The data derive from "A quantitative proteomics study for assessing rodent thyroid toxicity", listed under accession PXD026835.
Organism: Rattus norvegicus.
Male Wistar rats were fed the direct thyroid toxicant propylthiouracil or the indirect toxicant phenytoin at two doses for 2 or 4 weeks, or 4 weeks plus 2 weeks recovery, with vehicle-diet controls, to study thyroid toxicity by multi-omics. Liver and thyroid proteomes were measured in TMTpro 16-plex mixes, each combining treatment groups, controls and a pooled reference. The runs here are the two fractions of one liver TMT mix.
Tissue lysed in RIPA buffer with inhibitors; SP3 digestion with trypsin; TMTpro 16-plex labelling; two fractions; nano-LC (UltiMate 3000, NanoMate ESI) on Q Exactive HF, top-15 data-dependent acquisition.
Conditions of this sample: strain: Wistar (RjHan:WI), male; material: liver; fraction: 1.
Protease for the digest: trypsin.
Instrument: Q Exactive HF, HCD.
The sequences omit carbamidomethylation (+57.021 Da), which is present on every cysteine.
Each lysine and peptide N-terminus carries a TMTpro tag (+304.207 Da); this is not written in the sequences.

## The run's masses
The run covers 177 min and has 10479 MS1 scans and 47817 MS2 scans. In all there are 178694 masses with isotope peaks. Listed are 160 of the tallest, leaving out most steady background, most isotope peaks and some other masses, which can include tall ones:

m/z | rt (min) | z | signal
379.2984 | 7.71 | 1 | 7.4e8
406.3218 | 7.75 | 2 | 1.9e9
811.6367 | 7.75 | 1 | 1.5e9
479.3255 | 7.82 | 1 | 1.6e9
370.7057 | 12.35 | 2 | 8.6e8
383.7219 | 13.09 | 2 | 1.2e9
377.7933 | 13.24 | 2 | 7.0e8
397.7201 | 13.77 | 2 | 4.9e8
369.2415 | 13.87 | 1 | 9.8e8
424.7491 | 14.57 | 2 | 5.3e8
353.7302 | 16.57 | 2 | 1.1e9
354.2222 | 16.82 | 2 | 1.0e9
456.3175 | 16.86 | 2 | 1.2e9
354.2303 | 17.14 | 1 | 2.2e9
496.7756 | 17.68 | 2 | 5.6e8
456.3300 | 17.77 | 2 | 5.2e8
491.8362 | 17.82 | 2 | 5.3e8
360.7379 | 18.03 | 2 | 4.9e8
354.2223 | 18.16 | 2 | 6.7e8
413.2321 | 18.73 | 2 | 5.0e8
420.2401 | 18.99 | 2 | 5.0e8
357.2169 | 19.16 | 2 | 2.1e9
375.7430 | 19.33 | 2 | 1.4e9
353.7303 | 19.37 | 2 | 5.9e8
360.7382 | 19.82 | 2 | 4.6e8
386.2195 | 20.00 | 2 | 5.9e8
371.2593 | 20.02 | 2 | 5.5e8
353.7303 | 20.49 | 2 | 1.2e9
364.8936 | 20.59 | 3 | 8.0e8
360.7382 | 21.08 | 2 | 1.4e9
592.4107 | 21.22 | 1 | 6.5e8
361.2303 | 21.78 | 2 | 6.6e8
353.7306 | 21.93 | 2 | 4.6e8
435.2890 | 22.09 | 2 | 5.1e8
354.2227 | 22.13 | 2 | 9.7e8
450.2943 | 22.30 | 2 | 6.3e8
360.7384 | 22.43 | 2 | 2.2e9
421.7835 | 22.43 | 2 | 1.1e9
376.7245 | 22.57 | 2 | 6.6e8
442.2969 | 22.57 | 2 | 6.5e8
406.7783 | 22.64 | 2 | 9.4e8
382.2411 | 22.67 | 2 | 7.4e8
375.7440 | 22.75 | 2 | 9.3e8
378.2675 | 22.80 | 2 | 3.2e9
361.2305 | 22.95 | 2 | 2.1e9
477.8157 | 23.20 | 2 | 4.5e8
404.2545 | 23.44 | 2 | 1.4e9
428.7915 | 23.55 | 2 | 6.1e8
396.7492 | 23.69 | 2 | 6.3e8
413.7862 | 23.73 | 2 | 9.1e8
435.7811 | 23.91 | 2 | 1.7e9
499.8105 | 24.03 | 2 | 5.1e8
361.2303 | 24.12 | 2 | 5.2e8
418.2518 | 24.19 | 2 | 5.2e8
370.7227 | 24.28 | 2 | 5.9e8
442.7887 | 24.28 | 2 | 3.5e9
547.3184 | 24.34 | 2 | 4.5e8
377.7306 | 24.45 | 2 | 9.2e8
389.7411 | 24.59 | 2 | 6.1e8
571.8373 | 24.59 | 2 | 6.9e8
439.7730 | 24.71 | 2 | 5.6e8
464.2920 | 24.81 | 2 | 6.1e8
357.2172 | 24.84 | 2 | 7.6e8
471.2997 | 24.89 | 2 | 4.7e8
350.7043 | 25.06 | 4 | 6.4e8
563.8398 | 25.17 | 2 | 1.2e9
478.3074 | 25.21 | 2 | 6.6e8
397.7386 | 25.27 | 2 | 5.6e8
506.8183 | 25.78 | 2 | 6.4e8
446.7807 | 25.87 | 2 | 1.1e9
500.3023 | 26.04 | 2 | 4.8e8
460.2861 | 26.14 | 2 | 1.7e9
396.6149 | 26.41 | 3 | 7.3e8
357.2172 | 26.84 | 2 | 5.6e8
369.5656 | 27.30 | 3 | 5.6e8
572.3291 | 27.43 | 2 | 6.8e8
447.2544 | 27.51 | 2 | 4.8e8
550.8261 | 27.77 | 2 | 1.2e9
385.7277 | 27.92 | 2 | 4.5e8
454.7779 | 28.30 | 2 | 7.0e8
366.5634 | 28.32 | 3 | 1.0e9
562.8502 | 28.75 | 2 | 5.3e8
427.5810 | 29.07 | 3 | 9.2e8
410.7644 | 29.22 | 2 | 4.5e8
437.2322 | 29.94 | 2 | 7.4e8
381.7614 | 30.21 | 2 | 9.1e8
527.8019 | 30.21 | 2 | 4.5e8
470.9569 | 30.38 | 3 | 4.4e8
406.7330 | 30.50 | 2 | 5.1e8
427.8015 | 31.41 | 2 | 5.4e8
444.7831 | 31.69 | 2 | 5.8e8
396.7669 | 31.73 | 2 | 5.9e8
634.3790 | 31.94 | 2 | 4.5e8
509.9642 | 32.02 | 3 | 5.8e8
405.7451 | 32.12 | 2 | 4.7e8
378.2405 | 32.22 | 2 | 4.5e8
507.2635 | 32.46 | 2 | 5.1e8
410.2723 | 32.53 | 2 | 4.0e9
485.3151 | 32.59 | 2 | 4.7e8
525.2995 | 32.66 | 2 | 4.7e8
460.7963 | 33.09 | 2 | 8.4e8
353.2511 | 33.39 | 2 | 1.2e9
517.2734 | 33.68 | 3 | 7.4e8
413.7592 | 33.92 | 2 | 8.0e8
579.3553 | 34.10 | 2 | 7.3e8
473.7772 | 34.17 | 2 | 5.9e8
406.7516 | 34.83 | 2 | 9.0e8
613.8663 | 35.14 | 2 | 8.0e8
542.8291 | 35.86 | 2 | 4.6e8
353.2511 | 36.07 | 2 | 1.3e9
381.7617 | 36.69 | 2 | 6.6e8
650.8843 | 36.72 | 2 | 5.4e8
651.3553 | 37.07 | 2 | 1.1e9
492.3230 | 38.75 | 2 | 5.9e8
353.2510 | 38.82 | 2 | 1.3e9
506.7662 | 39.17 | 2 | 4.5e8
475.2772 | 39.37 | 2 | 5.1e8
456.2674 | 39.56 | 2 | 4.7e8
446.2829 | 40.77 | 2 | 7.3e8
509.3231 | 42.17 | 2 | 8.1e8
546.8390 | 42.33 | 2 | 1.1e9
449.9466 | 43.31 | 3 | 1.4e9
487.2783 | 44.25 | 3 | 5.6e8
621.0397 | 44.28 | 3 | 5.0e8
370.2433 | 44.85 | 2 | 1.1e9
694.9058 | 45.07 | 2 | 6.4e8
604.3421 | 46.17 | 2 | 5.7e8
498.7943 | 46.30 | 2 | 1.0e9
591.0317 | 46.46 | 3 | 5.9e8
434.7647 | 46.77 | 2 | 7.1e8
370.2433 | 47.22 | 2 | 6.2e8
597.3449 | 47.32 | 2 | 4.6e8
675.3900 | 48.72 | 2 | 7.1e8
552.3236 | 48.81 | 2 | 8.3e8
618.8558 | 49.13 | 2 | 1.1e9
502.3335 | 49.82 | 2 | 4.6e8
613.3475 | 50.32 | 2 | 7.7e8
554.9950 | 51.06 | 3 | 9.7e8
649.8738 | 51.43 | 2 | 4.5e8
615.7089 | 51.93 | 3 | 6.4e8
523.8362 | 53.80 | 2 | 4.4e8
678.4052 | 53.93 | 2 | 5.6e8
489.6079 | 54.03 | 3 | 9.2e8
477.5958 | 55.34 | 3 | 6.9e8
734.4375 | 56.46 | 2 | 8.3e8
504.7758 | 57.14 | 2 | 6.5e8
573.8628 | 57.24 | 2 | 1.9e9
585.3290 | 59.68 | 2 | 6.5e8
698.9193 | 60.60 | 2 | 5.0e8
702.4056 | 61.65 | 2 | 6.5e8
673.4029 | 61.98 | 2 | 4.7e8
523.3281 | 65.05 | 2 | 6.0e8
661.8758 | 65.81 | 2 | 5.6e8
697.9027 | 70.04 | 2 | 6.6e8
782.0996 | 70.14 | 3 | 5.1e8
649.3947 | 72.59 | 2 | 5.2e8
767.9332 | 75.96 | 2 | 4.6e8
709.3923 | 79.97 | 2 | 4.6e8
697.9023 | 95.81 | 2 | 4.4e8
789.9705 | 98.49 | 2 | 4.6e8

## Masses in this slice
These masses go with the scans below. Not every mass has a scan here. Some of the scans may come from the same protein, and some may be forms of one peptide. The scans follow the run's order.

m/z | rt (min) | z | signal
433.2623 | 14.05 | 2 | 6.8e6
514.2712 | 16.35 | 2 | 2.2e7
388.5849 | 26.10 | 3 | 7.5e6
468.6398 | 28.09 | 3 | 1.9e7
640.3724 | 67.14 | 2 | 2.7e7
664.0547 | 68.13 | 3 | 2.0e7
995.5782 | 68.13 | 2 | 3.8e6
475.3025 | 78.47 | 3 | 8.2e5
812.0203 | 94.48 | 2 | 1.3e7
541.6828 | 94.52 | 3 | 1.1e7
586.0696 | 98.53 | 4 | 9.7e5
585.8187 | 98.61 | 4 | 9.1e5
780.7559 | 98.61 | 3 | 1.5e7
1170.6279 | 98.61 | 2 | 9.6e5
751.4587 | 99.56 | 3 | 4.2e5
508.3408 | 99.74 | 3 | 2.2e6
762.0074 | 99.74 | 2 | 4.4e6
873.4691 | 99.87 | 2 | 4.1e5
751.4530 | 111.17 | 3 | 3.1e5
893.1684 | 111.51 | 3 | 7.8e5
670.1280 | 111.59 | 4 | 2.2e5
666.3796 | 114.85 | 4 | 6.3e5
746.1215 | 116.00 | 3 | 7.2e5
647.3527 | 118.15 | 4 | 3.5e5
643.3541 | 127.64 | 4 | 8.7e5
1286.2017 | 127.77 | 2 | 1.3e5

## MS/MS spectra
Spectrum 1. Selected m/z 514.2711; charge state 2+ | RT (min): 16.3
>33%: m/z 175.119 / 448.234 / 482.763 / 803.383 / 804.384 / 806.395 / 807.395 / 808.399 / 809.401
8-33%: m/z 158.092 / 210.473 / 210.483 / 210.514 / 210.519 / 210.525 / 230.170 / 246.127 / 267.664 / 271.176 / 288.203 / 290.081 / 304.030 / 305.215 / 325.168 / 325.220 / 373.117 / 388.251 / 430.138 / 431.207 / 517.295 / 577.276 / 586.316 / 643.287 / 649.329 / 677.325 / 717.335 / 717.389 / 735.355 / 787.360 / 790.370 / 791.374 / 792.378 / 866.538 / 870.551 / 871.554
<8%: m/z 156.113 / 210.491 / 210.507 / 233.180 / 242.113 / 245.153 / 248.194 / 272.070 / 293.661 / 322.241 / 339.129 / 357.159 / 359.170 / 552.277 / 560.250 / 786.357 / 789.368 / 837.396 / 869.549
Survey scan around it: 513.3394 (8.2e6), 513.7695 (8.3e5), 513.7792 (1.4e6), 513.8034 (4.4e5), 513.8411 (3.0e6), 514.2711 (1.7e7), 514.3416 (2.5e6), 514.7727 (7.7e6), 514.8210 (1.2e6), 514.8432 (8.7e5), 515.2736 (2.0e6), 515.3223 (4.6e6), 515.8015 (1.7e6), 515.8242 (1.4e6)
ID: unidentified

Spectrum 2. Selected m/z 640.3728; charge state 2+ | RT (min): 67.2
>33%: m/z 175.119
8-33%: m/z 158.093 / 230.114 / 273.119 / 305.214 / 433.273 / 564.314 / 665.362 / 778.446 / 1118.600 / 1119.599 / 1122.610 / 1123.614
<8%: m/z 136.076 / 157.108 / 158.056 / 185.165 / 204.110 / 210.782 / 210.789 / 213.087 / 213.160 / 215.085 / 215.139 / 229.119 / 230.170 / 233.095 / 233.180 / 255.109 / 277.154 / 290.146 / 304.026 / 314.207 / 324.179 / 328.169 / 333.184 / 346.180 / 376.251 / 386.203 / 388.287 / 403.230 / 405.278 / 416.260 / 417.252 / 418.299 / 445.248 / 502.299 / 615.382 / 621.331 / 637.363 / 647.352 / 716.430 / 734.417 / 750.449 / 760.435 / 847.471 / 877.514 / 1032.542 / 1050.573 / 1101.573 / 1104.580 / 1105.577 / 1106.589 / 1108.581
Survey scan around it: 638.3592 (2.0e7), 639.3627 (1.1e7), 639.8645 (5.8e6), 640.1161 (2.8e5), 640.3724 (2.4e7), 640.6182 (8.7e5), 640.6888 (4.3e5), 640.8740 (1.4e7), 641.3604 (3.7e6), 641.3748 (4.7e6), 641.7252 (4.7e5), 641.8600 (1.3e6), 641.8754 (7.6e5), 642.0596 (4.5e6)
ID: QMTLVLDR, almost certain
Protein: Triokinase/FMN cyclase (Tkfc, Q4KLZ6)
What each peak is: 157.108 = y1-18; 158.093 = y1-17; 175.119 = y1; 185.165 = internal LV-28; 213.160 = internal LV; 215.085 = internal MT-18; 215.139 = internal TL; 229.119 = internal LD; 233.095 = internal MT; 273.119 = y2-17; 290.146 = y2; 305.214 = whole tag; 314.207 = internal TLV; 328.169 = internal MTL-18; 346.180 = internal MTL; 386.203 = y3-17; 403.230 = y3; 405.278 = a1; 433.273 = b1; 445.248 = internal MTLV; 502.299 = y4; 564.314 = b2; 615.382 = y5; 637.363 = a3; 647.352 = b3-18; 665.362 = b3; 716.430 = y6; 750.449 = a4; 760.435 = b4-18; 778.446 = b4; 847.471 = y7; 877.514 = b5

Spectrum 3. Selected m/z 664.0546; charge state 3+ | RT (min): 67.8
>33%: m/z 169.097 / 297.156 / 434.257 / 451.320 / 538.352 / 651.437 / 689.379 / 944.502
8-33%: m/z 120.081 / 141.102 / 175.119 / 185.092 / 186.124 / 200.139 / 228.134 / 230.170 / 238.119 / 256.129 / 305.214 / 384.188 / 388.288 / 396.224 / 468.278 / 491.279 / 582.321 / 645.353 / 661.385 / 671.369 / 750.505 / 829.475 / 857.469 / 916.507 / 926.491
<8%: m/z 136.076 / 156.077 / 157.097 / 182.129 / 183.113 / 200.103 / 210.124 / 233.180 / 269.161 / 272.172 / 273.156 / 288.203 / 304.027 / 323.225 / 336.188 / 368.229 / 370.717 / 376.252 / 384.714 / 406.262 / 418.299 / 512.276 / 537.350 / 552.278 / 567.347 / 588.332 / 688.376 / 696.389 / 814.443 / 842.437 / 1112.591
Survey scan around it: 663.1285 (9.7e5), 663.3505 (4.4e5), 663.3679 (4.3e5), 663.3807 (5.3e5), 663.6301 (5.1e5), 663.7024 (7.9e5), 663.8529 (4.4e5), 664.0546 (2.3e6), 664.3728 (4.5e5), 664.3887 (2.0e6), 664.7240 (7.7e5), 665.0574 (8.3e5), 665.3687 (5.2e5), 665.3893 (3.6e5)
ID: EGPTPASPAQVLSK, almost certain
Protein: Triokinase/FMN cyclase (Tkfc, Q4KLZ6)
What each peak is: 141.102 = internal PA-28; 157.097 = internal SP-28; 169.097 = internal PA; 185.092 = internal SP; 200.103 = internal AQ; 200.139 = internal QV-28; 228.134 = internal QV; 238.119 = internal GPT-18; 256.129 = internal GPT; 297.156 = internal PAQ; 305.214 = whole tag; 384.188 = internal SPAQ; 396.224 = internal PAQV; 406.262 = a1; 434.257 = b1; 451.320 = y1; 468.278 = y11^3; 491.279 = b2; 538.352 = y2; 552.278 = internal PASPAQ; 567.347 = y8^2; 588.332 = b3; 651.437 = y3; 661.385 = a4; 671.369 = b4-18; 689.379 = b4; 750.505 = y4; 829.475 = a6; 857.469 = b6; 916.507 = a7; 926.491 = b7-18; 944.502 = b7; 1112.591 = b9

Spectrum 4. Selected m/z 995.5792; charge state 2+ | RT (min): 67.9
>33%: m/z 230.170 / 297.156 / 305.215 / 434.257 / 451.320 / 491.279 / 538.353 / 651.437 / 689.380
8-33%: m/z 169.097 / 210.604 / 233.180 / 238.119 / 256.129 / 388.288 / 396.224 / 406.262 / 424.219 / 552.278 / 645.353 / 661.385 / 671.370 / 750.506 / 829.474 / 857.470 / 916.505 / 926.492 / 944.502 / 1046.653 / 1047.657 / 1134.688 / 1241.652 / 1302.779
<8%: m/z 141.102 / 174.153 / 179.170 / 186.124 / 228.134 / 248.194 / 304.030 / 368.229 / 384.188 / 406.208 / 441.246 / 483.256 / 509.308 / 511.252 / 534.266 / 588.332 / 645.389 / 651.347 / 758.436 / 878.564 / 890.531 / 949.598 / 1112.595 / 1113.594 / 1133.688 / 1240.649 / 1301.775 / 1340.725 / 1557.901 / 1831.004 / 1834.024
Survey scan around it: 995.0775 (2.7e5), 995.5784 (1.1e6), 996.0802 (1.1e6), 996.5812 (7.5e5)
The same neutral mass as scan 3, at another charge and at about the same time. Recurring here: scan 3's b4, b6, b7, b9, y1, y2, y3 and y4.
ID: EGPTPASPAQVLSK, almost certain
Protein: Triokinase/FMN cyclase (Tkfc, Q4KLZ6)
What each peak is: 141.102 = internal PA-28; 169.097 = internal PA; 228.134 = internal QV; 238.119 = internal GPT-18; 256.129 = internal GPT; 297.156 = internal PAQ; 305.215 = whole tag; 384.188 = internal SPAQ; 396.224 = internal PAQV; 406.262 = a1; 424.219 = internal PASPA; 434.257 = b1; 451.320 = y1; 491.279 = b2; 509.308 = internal PAQVL; 538.353 = y2; 552.278 = internal PASPAQ; 588.332 = b3; 651.437 = y3; 661.385 = a4; 671.370 = b4-18; 689.380 = b4; 750.506 = y4; 829.474 = a6; 857.470 = b6; 878.564 = y5; 916.505 = a7; 926.492 = b7-18; 944.502 = b7; 949.598 = y6; 1046.653 = y7; 1047.657 = y7 isotope; 1112.595 = b9; 1133.688 = y8; 1134.688 = y8 isotope; 1240.649 = b10; 1301.775 = y10

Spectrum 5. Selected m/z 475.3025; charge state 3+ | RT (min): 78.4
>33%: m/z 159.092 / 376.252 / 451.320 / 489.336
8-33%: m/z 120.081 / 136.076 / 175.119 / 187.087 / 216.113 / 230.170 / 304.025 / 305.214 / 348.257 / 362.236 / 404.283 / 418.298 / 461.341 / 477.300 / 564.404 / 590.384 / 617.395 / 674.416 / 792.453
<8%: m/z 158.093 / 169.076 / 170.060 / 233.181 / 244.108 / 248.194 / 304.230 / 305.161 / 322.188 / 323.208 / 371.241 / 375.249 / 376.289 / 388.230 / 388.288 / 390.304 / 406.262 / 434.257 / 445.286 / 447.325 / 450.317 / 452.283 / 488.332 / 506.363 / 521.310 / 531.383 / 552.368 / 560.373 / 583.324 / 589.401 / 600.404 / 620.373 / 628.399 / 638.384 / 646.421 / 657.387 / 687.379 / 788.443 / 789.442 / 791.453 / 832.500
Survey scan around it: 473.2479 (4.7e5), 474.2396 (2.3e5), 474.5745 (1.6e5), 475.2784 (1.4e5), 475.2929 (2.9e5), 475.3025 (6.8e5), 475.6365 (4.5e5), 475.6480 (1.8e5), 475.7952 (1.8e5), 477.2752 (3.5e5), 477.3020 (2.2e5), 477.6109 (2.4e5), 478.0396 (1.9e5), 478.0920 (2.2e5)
ID: AIQGWLK, almost certain
Protein: Triokinase/FMN cyclase (Tkfc, Q4KLZ6)
What each peak is: 159.092 = immonium W; 216.113 = internal GW-28; 244.108 = internal GW; 305.214 = whole tag; 348.257 = a1; 376.252 = b1; 451.320 = y1; 461.341 = a2; 489.336 = b2; 564.404 = y2; 589.401 = a3; 617.395 = b3; 646.421 = a4; 657.387 = b4-17; 674.416 = b4

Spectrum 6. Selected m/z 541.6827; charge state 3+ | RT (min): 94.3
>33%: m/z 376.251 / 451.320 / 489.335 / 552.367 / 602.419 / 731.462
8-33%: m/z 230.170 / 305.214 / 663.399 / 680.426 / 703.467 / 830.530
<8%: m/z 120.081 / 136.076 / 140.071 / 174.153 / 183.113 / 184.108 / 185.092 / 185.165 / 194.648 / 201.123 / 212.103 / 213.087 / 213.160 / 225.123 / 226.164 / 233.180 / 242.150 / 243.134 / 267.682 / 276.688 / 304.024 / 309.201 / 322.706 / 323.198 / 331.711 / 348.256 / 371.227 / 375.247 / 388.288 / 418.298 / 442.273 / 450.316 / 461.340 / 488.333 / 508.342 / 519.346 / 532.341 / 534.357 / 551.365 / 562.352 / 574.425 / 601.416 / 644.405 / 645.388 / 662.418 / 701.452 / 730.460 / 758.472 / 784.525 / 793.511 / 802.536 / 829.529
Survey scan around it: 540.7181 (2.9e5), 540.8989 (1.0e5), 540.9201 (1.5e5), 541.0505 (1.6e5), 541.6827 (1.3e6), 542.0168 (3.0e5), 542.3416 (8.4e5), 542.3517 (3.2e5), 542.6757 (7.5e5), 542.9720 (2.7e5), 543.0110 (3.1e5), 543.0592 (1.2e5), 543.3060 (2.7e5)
ID: AILEVLQTK, almost certain
Protein: Triokinase/FMN cyclase (Tkfc, Q4KLZ6)
What each peak is: 185.165 = internal VL-28; 213.160 = internal VL; 225.123 = internal LE-18; 226.164 = y1^2; 242.150 = internal LQ; 243.134 = internal LE; 267.682 = y2-18^2; 276.688 = y2^2; 305.214 = whole tag; 331.711 = y3-18^2; 348.256 = a1; 376.251 = b1; 451.320 = y1; 461.340 = a2; 489.335 = b2; 534.357 = y2-18; 552.367 = y2; 574.425 = a3; 602.419 = b3; 662.418 = y3-18; 663.399 = y3-17; 680.426 = y3; 703.467 = a4; 731.462 = b4; 793.511 = y4; 802.536 = a5; 830.530 = b5

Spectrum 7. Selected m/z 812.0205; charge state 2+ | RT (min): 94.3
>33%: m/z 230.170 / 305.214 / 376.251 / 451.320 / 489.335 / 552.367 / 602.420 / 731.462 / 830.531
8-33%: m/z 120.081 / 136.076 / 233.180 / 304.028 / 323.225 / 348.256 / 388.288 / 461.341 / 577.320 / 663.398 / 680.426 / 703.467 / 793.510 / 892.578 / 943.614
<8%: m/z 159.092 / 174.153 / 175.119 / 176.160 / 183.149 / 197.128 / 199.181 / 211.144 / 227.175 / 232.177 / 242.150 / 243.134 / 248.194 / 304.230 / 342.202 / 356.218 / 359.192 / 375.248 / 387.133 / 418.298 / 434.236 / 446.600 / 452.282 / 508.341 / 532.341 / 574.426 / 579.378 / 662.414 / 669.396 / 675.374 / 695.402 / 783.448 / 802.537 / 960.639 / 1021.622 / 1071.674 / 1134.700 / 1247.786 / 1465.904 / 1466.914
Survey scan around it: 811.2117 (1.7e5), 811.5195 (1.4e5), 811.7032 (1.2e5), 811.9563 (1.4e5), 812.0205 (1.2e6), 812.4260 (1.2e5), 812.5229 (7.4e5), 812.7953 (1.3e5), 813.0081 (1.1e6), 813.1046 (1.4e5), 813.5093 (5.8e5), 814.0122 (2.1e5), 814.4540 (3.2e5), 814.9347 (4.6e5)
The same neutral mass as scan 6, at another charge and at about the same time. Recurring here: scan 6's b2, b3, b4, b5, y1, y2, y3 and y4.
ID: AILEVLQTK, almost certain
Protein: Triokinase/FMN cyclase (Tkfc, Q4KLZ6)
What each peak is: 199.181 = internal IL-28; 227.175 = internal IL; 242.150 = internal LQ; 243.134 = internal LE; 305.214 = whole tag; 342.202 = internal LEV; 348.256 = a1; 356.218 = internal ILE; 376.251 = b1; 451.320 = y1; 461.341 = a2; 489.335 = b2; 552.367 = y2; 574.426 = a3; 602.420 = b3; 662.414 = y3-18; 663.398 = y3-17; 680.426 = y3; 703.467 = a4; 731.462 = b4; 793.510 = y4; 802.537 = a5; 830.531 = b5; 892.578 = y5; 943.614 = b6; 1021.622 = y6; 1071.674 = b7; 1134.700 = y7; 1247.786 = y8

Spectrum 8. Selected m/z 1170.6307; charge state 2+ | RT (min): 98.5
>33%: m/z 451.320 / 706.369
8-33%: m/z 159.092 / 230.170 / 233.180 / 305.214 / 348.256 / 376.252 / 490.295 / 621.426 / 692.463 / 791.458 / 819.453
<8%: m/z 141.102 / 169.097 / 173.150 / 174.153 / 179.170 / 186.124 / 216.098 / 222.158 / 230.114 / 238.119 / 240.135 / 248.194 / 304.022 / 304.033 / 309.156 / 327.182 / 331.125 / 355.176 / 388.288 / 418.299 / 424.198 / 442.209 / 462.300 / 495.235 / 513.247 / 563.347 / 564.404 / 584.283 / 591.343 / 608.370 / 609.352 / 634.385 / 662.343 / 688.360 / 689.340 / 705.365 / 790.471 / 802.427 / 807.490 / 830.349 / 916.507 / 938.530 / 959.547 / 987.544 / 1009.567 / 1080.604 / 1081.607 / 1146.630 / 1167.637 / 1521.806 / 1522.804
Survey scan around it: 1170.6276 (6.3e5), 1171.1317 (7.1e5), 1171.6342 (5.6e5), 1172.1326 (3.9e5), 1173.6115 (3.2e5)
ID: ANTDLPAWSAAMDAGLK, almost certain
Protein: Triokinase/FMN cyclase (Tkfc, Q4KLZ6)
What each peak is: 141.102 = internal PA-28; 159.092 = immonium W; 169.097 = internal PA; 216.098 = internal NT; 230.114 = internal SAA; 305.214 = whole tag; 331.125 = internal NTD; 348.256 = a1; 355.176 = internal PAW; 376.252 = b1; 442.209 = internal PAWS; 451.320 = y1; 462.300 = a2; 490.295 = b2; 513.247 = internal PAWSA; 563.347 = a3; 564.404 = y2; 584.283 = internal PAWSAA; 591.343 = b3; 621.426 = y3; 688.360 = b4-18; 689.340 = b4-17; 692.463 = y4; 706.369 = b4; 790.471 = y5-17; 791.458 = a5; 802.427 = b5-17; 807.490 = y5; 819.453 = b5; 916.507 = b6; 938.530 = y6; 959.547 = a7; 987.544 = b7; 1009.567 = y7; 1080.604 = y8; 1081.607 = y8 isotope; 1167.637 = y9; 1521.806 = y12; 1522.804 = y12 isotope

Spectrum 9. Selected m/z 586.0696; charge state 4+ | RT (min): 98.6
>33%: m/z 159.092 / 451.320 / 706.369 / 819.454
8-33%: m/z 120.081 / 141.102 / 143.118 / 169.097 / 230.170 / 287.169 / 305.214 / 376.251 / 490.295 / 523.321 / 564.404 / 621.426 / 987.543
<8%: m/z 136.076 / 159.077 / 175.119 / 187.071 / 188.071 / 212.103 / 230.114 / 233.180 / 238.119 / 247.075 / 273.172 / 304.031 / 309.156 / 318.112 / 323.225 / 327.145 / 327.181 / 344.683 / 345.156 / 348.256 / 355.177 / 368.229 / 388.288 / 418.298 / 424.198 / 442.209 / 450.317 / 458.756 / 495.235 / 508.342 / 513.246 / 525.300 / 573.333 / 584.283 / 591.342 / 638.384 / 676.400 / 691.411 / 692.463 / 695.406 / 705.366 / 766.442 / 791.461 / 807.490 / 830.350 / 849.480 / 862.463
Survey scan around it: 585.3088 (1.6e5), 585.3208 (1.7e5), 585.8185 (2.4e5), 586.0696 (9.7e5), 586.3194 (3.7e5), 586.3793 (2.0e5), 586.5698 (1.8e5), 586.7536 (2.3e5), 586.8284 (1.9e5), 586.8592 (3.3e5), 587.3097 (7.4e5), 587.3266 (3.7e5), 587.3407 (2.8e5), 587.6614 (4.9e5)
ID: ANTDLPAWSAAMDAGLK with an M+1 precursor, almost certain
Protein: Triokinase/FMN cyclase (Tkfc, Q4KLZ6)
What each peak is: 141.102 = internal PA-28; 159.077 = internal SA; 159.092 = immonium W; 169.097 = internal PA; 187.071 = internal DA; 212.103 = internal SAA-18; 230.114 = internal SAA; 247.075 = internal MD; 305.214 = whole tag; 318.112 = internal AMD; 327.145 = internal AWS-18; 345.156 = internal AWS; 348.256 = a1; 355.177 = internal PAW; 376.251 = b1; 442.209 = internal PAWS; 451.320 = y1; 490.295 = b2; 513.246 = internal PAWSA; 564.404 = y2; 573.333 = b3-18; 584.283 = internal PAWSAA; 591.342 = b3; 621.426 = y3; 692.463 = y4; 706.369 = b4; 791.461 = a5; 807.490 = y5; 819.454 = b5; 987.543 = b7

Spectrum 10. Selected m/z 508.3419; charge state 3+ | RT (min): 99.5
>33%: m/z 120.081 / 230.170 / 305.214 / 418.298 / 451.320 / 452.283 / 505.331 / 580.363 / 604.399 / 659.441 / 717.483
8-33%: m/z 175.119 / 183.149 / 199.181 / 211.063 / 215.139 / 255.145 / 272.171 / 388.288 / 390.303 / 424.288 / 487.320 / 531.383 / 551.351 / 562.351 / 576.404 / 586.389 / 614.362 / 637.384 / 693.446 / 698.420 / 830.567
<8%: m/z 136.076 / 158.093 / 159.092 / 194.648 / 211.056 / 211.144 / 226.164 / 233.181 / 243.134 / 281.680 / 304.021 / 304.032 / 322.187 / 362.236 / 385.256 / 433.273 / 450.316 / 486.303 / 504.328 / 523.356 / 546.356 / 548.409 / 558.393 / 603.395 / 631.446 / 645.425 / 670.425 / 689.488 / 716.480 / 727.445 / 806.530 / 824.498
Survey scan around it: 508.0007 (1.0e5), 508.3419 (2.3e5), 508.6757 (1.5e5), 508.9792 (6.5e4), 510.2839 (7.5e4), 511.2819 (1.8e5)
ID: LSVLLLEK, almost certain
Protein: Triokinase/FMN cyclase (Tkfc, Q4KLZ6)
What each peak is: 215.139 = internal LE-28; 226.164 = y1^2; 243.134 = internal LE; 281.680 = y2-18^2; 305.214 = whole tag; 390.303 = a1; 418.298 = b1; 451.320 = y1; 487.320 = b2-18; 505.331 = b2; 562.351 = y2-18; 576.404 = a3; 580.363 = y2; 586.389 = b3-18; 604.399 = b3; 689.488 = a4; 693.446 = y3; 717.483 = b4; 806.530 = y4; 830.567 = b5

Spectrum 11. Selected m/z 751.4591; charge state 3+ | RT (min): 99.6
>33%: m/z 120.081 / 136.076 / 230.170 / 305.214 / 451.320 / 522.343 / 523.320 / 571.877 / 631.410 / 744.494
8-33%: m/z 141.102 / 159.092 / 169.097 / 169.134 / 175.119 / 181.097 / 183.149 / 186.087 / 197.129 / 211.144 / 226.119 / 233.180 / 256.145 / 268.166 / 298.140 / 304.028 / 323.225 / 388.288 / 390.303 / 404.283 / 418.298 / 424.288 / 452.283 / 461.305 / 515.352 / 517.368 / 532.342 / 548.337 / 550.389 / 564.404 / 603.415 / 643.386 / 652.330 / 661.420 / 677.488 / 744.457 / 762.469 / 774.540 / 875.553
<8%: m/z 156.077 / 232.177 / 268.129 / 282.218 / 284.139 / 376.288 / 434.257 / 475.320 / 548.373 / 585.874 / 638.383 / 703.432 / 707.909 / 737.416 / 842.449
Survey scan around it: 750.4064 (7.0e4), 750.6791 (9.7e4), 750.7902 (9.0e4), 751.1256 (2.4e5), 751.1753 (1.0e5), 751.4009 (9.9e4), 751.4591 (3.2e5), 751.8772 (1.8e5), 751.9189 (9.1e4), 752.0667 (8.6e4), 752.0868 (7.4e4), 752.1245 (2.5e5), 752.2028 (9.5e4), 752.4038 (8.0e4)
ID: GVSLTLM[+15.9949]LVDEPLLK, highly likely
Protein: Triokinase/FMN cyclase (Tkfc, Q4KLZ6)
What each peak is: 305.214 = whole tag; 451.320 = y1; 461.305 = b2; 548.337 = b3; 564.404 = y2; 661.420 = b4; 677.488 = y3; 744.457 = b5-18; 762.469 = b5; 774.540 = y4; 875.553 = b6

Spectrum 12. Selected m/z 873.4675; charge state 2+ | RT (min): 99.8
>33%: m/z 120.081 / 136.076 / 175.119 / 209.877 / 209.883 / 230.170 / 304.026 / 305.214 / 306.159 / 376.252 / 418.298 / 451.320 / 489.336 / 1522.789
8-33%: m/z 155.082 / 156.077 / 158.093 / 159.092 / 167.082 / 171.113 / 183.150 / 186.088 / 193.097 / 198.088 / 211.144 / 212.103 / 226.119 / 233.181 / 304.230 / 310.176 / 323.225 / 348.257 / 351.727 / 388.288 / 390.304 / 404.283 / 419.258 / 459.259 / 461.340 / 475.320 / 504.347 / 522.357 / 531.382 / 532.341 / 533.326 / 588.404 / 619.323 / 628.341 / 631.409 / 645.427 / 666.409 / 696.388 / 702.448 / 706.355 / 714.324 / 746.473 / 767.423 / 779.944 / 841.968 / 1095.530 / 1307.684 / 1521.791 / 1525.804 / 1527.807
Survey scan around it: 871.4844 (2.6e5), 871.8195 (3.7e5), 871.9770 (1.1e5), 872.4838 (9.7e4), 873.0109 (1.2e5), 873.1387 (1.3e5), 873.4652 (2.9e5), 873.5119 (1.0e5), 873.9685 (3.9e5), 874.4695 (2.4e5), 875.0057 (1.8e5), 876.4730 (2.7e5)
ID: ALVGTFM[+15.9949]SALEMR, almost certain
Protein: Triokinase/FMN cyclase (Tkfc, Q4KLZ6)
What each peak is: 120.081 = immonium F; 158.093 = y1-17; 175.119 = y1; 305.214 = whole tag; 306.159 = y2; 348.257 = a1; 376.252 = b1; 461.340 = a2; 489.336 = b2; 588.404 = b3; 619.323 = y5; 645.427 = b4; 706.355 = y6; 746.473 = b5

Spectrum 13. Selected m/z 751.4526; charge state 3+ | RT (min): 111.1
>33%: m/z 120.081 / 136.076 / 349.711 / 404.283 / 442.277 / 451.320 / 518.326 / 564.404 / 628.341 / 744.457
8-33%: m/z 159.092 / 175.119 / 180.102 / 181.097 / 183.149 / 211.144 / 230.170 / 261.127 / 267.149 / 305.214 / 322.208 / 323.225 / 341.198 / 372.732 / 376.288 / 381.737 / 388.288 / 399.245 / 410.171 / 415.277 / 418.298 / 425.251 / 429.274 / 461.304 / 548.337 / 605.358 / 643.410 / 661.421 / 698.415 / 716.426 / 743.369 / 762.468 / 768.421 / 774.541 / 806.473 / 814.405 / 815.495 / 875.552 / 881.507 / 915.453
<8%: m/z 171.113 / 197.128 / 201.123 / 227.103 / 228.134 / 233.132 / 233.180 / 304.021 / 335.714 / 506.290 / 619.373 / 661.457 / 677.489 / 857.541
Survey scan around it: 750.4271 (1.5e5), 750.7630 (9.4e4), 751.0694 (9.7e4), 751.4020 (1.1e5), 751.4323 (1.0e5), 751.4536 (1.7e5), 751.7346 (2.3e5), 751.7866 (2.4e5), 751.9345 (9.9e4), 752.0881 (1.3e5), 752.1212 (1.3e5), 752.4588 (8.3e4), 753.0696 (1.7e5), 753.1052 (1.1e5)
The same precursor as scan 11, but 11 min later. Shared peaks include that scan's b3, b4, b5, b6, y1, y2, y3 and y4.
ID: GVSLTLM[+15.9949]LVDEPLLK, almost certain
Protein: Triokinase/FMN cyclase (Tkfc, Q4KLZ6)
What each peak is: 305.214 = whole tag; 451.320 = y1; 461.304 = b2; 548.337 = b3; 564.404 = y2; 643.410 = b4-18; 661.421 = b4; 677.489 = y3; 744.457 = b5-18; 762.468 = b5; 774.541 = y4; 857.541 = b6-18; 875.552 = b6
Looks chimeric with: VNPTVFFDITADGEPLGR (3+, m/z 751.40): 175.119 = y1; 442.277 = y4; 518.326 = b2; 628.341 = y6; 716.426 = b4; 743.369 = y7; 814.405 = y8; 815.495 = b5; 915.453 = y9

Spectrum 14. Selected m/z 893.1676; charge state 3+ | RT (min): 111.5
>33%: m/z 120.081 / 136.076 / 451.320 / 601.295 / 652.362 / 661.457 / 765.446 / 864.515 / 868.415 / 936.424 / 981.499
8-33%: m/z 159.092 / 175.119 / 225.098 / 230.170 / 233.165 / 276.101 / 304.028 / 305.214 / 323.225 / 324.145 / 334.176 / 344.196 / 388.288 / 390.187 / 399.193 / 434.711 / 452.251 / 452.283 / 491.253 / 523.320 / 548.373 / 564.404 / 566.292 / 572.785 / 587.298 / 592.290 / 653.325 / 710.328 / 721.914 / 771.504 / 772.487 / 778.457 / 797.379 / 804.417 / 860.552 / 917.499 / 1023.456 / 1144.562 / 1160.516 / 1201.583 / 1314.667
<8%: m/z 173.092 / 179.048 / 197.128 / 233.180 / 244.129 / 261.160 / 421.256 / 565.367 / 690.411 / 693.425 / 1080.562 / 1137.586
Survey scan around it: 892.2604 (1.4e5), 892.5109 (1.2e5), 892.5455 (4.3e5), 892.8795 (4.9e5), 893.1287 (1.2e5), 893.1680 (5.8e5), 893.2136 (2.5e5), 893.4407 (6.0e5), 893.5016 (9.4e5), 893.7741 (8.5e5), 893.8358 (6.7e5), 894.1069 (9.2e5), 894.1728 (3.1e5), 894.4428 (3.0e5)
ID: M[+15.9949]GGSSGALYGLFLTAAAQPLK, almost certain
Protein: Triokinase/FMN cyclase (Tkfc, Q4KLZ6)
What each peak is: 120.081 = immonium F; 136.076 = immonium Y; 173.092 = internal TA; 233.165 = internal LF-28; 244.129 = internal TAA; 261.160 = internal LF; 305.214 = whole tag; 334.176 = internal LYG; 451.320 = y1; 452.251 = b1; 564.404 = y2; 566.292 = b3; 653.325 = b4; 661.457 = y3; 771.504 = y4-18; 772.487 = y4-17; 797.379 = b6; 804.417 = b7-64; 860.552 = y5; 868.415 = b7; 917.499 = b8-64; 981.499 = b8; 1080.562 = b9-64; 1137.586 = b10-64; 1144.562 = b9; 1201.583 = b10; 1314.667 = b11
Looks chimeric with: FAELVYTGFWHSPECEFVR (3+, m/z 893.44): 175.119 = y1; 421.256 = y3; 523.320 = b2; 652.362 = b3; 710.328 = y5; 765.446 = b4; 864.515 = b5; 936.424 = y7; 1023.456 = y8; 1160.516 = y9

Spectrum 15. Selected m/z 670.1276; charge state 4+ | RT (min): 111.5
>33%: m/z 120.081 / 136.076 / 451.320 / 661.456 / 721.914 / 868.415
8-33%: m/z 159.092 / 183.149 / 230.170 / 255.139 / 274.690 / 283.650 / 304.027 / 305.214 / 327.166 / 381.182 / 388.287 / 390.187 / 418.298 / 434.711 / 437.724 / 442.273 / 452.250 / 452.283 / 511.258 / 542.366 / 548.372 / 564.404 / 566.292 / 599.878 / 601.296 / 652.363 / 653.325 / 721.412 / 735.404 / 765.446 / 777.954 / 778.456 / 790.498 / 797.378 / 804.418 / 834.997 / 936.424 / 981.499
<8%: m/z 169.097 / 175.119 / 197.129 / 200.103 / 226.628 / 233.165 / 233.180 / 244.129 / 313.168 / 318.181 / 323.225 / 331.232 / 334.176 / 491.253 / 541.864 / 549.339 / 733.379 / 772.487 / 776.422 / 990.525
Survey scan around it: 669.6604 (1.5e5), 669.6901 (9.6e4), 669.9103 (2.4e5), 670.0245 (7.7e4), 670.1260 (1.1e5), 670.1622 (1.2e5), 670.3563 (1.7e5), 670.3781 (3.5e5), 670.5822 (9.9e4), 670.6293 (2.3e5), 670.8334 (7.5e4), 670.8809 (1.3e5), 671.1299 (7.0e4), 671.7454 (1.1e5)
The same neutral mass as scan 14, at another charge and at about the same time. Recurring here: scan 14's b3, b4, b6, b7, b8, y1, y2 and y3.
ID: M[+15.9949]GGSSGALYGLFLTAAAQPLK, highly likely
Protein: Triokinase/FMN cyclase (Tkfc, Q4KLZ6)
What each peak is: 120.081 = immonium F; 136.076 = immonium Y; 200.103 = internal AQ; 244.129 = internal TAA; 305.214 = whole tag; 318.181 = internal GLF; 331.232 = y3^2; 334.176 = internal LYG; 451.320 = y1; 452.250 = b1; 564.404 = y2; 566.292 = b3; 599.878 = y9-18^2; 653.325 = b4; 661.456 = y3; 733.379 = b6-64; 772.487 = y4-17; 797.378 = b6; 804.418 = b7-64; 868.415 = b7; 981.499 = b8

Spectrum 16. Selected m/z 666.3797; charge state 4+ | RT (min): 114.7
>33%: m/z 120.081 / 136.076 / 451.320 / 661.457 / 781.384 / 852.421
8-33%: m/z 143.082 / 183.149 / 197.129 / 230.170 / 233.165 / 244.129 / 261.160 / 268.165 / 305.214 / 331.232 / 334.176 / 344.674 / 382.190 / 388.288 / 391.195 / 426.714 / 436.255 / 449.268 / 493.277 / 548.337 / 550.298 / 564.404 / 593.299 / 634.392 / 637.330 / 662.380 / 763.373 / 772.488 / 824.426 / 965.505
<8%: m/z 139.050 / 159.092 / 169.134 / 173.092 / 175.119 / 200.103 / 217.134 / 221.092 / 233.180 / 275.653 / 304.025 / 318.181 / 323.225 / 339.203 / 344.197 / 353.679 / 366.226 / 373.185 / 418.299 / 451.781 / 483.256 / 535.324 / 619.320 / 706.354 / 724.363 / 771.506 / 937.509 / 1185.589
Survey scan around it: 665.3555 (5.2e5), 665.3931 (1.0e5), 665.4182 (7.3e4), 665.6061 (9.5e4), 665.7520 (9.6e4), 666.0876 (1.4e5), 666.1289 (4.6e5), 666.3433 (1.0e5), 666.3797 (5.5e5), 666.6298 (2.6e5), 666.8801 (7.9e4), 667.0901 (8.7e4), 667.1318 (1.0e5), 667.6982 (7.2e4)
ID: MGGSSGALYGLFLTAAAQPLK with an M+1 precursor, almost certain
Protein: Triokinase/FMN cyclase (Tkfc, Q4KLZ6)
What each peak is: 120.081 = immonium F; 136.076 = immonium Y; 143.082 = internal AA; 173.092 = internal TA; 200.103 = internal AQ; 221.092 = internal YG; 233.165 = internal LF-28; 244.129 = internal TAA; 261.160 = internal LF; 305.214 = whole tag; 318.181 = internal GLF; 331.232 = y3^2; 334.176 = internal LYG; 339.203 = internal QPL; 436.255 = b1; 451.320 = y1; 493.277 = b2; 550.298 = b3; 564.404 = y2; 619.320 = b4-18; 637.330 = b4; 661.457 = y3; 706.354 = b5-18; 724.363 = b5; 763.373 = b6-18; 771.506 = y4-18; 772.488 = y4-17; 781.384 = b6; 824.426 = a7; 852.421 = b7; 937.509 = a8; 965.505 = b8; 1185.589 = b10

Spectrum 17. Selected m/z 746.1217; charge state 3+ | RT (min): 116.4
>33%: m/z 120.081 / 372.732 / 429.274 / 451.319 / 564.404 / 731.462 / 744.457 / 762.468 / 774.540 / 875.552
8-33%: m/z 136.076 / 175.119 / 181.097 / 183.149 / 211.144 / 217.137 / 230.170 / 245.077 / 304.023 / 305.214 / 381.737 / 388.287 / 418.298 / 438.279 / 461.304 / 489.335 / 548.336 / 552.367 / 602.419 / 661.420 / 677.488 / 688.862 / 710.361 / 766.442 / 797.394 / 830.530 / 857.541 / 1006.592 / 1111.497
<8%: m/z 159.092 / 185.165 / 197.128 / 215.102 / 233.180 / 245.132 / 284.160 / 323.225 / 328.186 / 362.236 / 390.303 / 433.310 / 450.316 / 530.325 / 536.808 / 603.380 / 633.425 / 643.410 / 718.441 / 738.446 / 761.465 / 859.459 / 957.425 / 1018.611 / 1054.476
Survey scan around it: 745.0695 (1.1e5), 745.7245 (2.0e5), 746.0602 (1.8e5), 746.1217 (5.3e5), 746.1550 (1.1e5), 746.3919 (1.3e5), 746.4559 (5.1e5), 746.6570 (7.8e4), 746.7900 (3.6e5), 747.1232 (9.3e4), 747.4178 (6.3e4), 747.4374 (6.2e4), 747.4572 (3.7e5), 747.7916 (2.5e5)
Compared with scan 13, the neutral mass is about 15.99 Da lighter. Shared peaks include that scan's b3, b4, b5, b6, y1, y2, y3 and y4.
ID: GVSLTLMLVDEPLLK, almost certain
Protein: Triokinase/FMN cyclase (Tkfc, Q4KLZ6)
What each peak is: 183.149 = internal PL-28; 211.144 = internal PL; 215.102 = internal VD; 217.137 = internal LM-28; 245.077 = internal DE; 245.132 = internal LM; 305.214 = whole tag; 328.186 = internal LVD; 362.236 = b1; 433.310 = a2; 451.319 = y1; 461.304 = b2; 530.325 = b3-18; 548.336 = b3; 564.404 = y2; 633.425 = a4; 643.410 = b4-18; 661.420 = b4; 677.488 = y3; 744.457 = b5-18; 762.468 = b5; 774.540 = y4; 857.541 = b6-18; 875.552 = b6; 1006.592 = b7; 1018.611 = y6

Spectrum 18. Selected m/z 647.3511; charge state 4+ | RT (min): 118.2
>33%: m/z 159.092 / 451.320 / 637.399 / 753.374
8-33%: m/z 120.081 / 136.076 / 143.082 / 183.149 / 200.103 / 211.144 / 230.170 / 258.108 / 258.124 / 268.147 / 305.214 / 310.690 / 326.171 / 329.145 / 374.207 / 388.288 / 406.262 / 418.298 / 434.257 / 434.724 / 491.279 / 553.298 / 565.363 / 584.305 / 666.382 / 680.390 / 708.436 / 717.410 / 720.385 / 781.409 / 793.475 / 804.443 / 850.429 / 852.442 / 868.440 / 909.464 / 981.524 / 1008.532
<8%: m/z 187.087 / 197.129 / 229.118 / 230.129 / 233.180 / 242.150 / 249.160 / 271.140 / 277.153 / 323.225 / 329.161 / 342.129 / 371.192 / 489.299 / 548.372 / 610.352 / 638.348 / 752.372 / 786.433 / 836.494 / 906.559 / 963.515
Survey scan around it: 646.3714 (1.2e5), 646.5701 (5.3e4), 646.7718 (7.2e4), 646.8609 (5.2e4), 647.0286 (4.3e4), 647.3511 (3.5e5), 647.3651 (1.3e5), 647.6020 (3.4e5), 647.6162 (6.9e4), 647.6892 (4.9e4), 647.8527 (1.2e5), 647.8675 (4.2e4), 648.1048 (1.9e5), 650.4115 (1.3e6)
ID: TM[+15.9949]LDSLWAAAQELQAWK, almost certain
Protein: Triokinase/FMN cyclase (Tkfc, Q4KLZ6)
What each peak is: 143.082 = internal AA; 159.092 = immonium W; 200.103 = internal AQ; 229.118 = internal LD; 230.129 = internal WA-28; 242.150 = internal LQ; 258.108 = internal QE; 258.124 = internal WA; 271.140 = internal AAQ; 305.214 = whole tag; 310.690 = y2-17^2; 329.145 = internal AQE; 329.161 = internal WAA; 371.192 = internal QEL; 406.262 = b1; 451.320 = y1; 489.299 = b2-64; 553.298 = b2; 637.399 = y2; 666.382 = b3; 708.436 = y3; 717.410 = b4-64; 781.409 = b4; 804.443 = b5-64; 836.494 = y4; 850.429 = b5-18; 868.440 = b5; 963.515 = b6-18; 981.524 = b6

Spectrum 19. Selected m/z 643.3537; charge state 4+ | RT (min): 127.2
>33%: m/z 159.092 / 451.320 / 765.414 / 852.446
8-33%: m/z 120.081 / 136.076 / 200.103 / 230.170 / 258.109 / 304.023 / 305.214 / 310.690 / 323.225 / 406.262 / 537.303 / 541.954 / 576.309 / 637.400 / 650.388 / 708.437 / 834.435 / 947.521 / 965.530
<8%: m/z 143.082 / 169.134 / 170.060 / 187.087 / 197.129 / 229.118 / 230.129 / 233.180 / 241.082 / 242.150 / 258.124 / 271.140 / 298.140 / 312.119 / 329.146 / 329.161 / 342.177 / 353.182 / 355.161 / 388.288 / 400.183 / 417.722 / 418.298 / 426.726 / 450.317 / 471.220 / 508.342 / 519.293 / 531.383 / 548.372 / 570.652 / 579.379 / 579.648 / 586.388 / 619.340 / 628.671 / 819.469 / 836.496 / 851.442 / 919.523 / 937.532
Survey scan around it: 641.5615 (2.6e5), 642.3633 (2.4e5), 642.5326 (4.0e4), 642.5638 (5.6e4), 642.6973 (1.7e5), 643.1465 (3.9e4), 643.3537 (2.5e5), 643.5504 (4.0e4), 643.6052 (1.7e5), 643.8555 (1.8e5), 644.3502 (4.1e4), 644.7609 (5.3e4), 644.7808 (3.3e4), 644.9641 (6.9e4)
Compared with scan 18, the neutral mass is about 15.99 Da lighter. Shared peaks include that scan's b1, y1, y2, y3 and y4. Shifted by that mass: scan 18's b2 to 537.303, b3 to 650.388, b4 to 765.414, b5 to 852.446, b6 to 965.530.
ID: TMLDSLWAAAQELQAWK, almost certain
Protein: Triokinase/FMN cyclase (Tkfc, Q4KLZ6)
What each peak is: 143.082 = internal AA; 159.092 = immonium W; 200.103 = internal AQ; 229.118 = internal LD; 230.129 = internal WA-28; 242.150 = internal LQ; 258.109 = internal QE; 258.124 = internal WA; 271.140 = internal AAQ; 305.214 = whole tag; 310.690 = y2-17^2; 329.146 = internal AQE; 329.161 = internal WAA; 342.177 = internal AAAQ; 400.183 = internal AAQE; 406.262 = b1; 451.320 = y1; 519.293 = b2-18; 537.303 = b2; 637.400 = y2; 650.388 = b3; 708.437 = y3; 765.414 = b4; 819.469 = y4-17; 834.435 = b5-18; 836.496 = y4; 852.446 = b5; 937.532 = a6; 947.521 = b6-18; 965.530 = b6

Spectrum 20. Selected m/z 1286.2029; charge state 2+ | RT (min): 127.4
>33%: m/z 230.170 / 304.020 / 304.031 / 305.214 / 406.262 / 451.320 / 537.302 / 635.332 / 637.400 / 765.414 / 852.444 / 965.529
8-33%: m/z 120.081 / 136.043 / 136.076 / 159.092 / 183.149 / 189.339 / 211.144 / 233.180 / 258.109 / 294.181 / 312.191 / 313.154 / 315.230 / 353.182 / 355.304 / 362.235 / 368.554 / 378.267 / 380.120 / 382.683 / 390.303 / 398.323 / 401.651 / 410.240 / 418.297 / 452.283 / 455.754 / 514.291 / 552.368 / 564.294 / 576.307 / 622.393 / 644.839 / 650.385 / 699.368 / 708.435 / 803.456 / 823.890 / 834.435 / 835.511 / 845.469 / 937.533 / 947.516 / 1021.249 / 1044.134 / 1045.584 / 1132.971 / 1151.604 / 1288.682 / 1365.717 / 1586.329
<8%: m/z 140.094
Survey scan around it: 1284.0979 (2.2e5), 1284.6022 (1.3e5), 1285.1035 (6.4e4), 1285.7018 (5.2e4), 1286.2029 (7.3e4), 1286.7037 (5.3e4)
ID: TMLDSLWAAAQELQAWK with an M+1 precursor, almost certain
Protein: Triokinase/FMN cyclase (Tkfc, Q4KLZ6)
What each peak is: 159.092 = immonium W; 305.214 = whole tag; 378.267 = a1; 406.262 = b1; 451.320 = y1; 537.302 = b2; 622.393 = a3; 637.400 = y2; 650.385 = b3; 708.435 = y3; 765.414 = b4; 834.435 = b5-18; 852.444 = b5; 937.533 = a6; 947.516 = b6-18; 965.529 = b6; 1151.604 = b7

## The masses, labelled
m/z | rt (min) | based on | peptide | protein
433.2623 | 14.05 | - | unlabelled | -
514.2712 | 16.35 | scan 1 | unlabelled | -
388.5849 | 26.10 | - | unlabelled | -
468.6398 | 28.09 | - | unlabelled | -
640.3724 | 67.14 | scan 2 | QMTLVLDR | Tkfc
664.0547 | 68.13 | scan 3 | EGPTPASPAQVLSK | Tkfc
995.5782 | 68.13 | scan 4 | EGPTPASPAQVLSK | Tkfc
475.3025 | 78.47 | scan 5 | AIQGWLK | Tkfc
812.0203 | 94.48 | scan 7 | AILEVLQTK | Tkfc
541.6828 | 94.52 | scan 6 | AILEVLQTK | Tkfc
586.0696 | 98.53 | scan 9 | ANTDLPAWSAAMDAGLK with an M+1 precursor | Tkfc
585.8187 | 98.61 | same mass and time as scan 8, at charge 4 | ANTDLPAWSAAMDAGLK | Tkfc
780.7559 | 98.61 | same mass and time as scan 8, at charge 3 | ANTDLPAWSAAMDAGLK | Tkfc
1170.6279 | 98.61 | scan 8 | ANTDLPAWSAAMDAGLK | Tkfc
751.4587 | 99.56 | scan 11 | GVSLTLM[+15.9949]LVDEPLLK | Tkfc
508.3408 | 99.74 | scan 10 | LSVLLLEK | Tkfc
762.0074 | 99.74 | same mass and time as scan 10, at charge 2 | LSVLLLEK | Tkfc
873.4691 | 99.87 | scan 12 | ALVGTFM[+15.9949]SALEMR | Tkfc
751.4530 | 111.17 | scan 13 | GVSLTLM[+15.9949]LVDEPLLK | Tkfc
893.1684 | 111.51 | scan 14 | M[+15.9949]GGSSGALYGLFLTAAAQPLK | Tkfc
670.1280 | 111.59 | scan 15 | M[+15.9949]GGSSGALYGLFLTAAAQPLK | Tkfc
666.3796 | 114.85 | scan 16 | MGGSSGALYGLFLTAAAQPLK with an M+1 precursor | Tkfc
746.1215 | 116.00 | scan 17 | GVSLTLMLVDEPLLK | Tkfc
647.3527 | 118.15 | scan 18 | TM[+15.9949]LDSLWAAAQELQAWK | Tkfc
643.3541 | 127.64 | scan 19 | TMLDSLWAAAQELQAWK | Tkfc
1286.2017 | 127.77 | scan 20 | TMLDSLWAAAQELQAWK with an M+1 precursor | Tkfc

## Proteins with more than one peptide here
- Scans 2, 3, 4, 5, 6, 7, 8, 9, 10, 11, 12, 13, 14, 15, 16, 17, 18, 19 and 20: 10 peptides of Triokinase/FMN cyclase (Tkfc, Q4KLZ6). These scans cover residues 298-325, 373-380, 414-480, 494-510 and 568-576 of its 578 residues.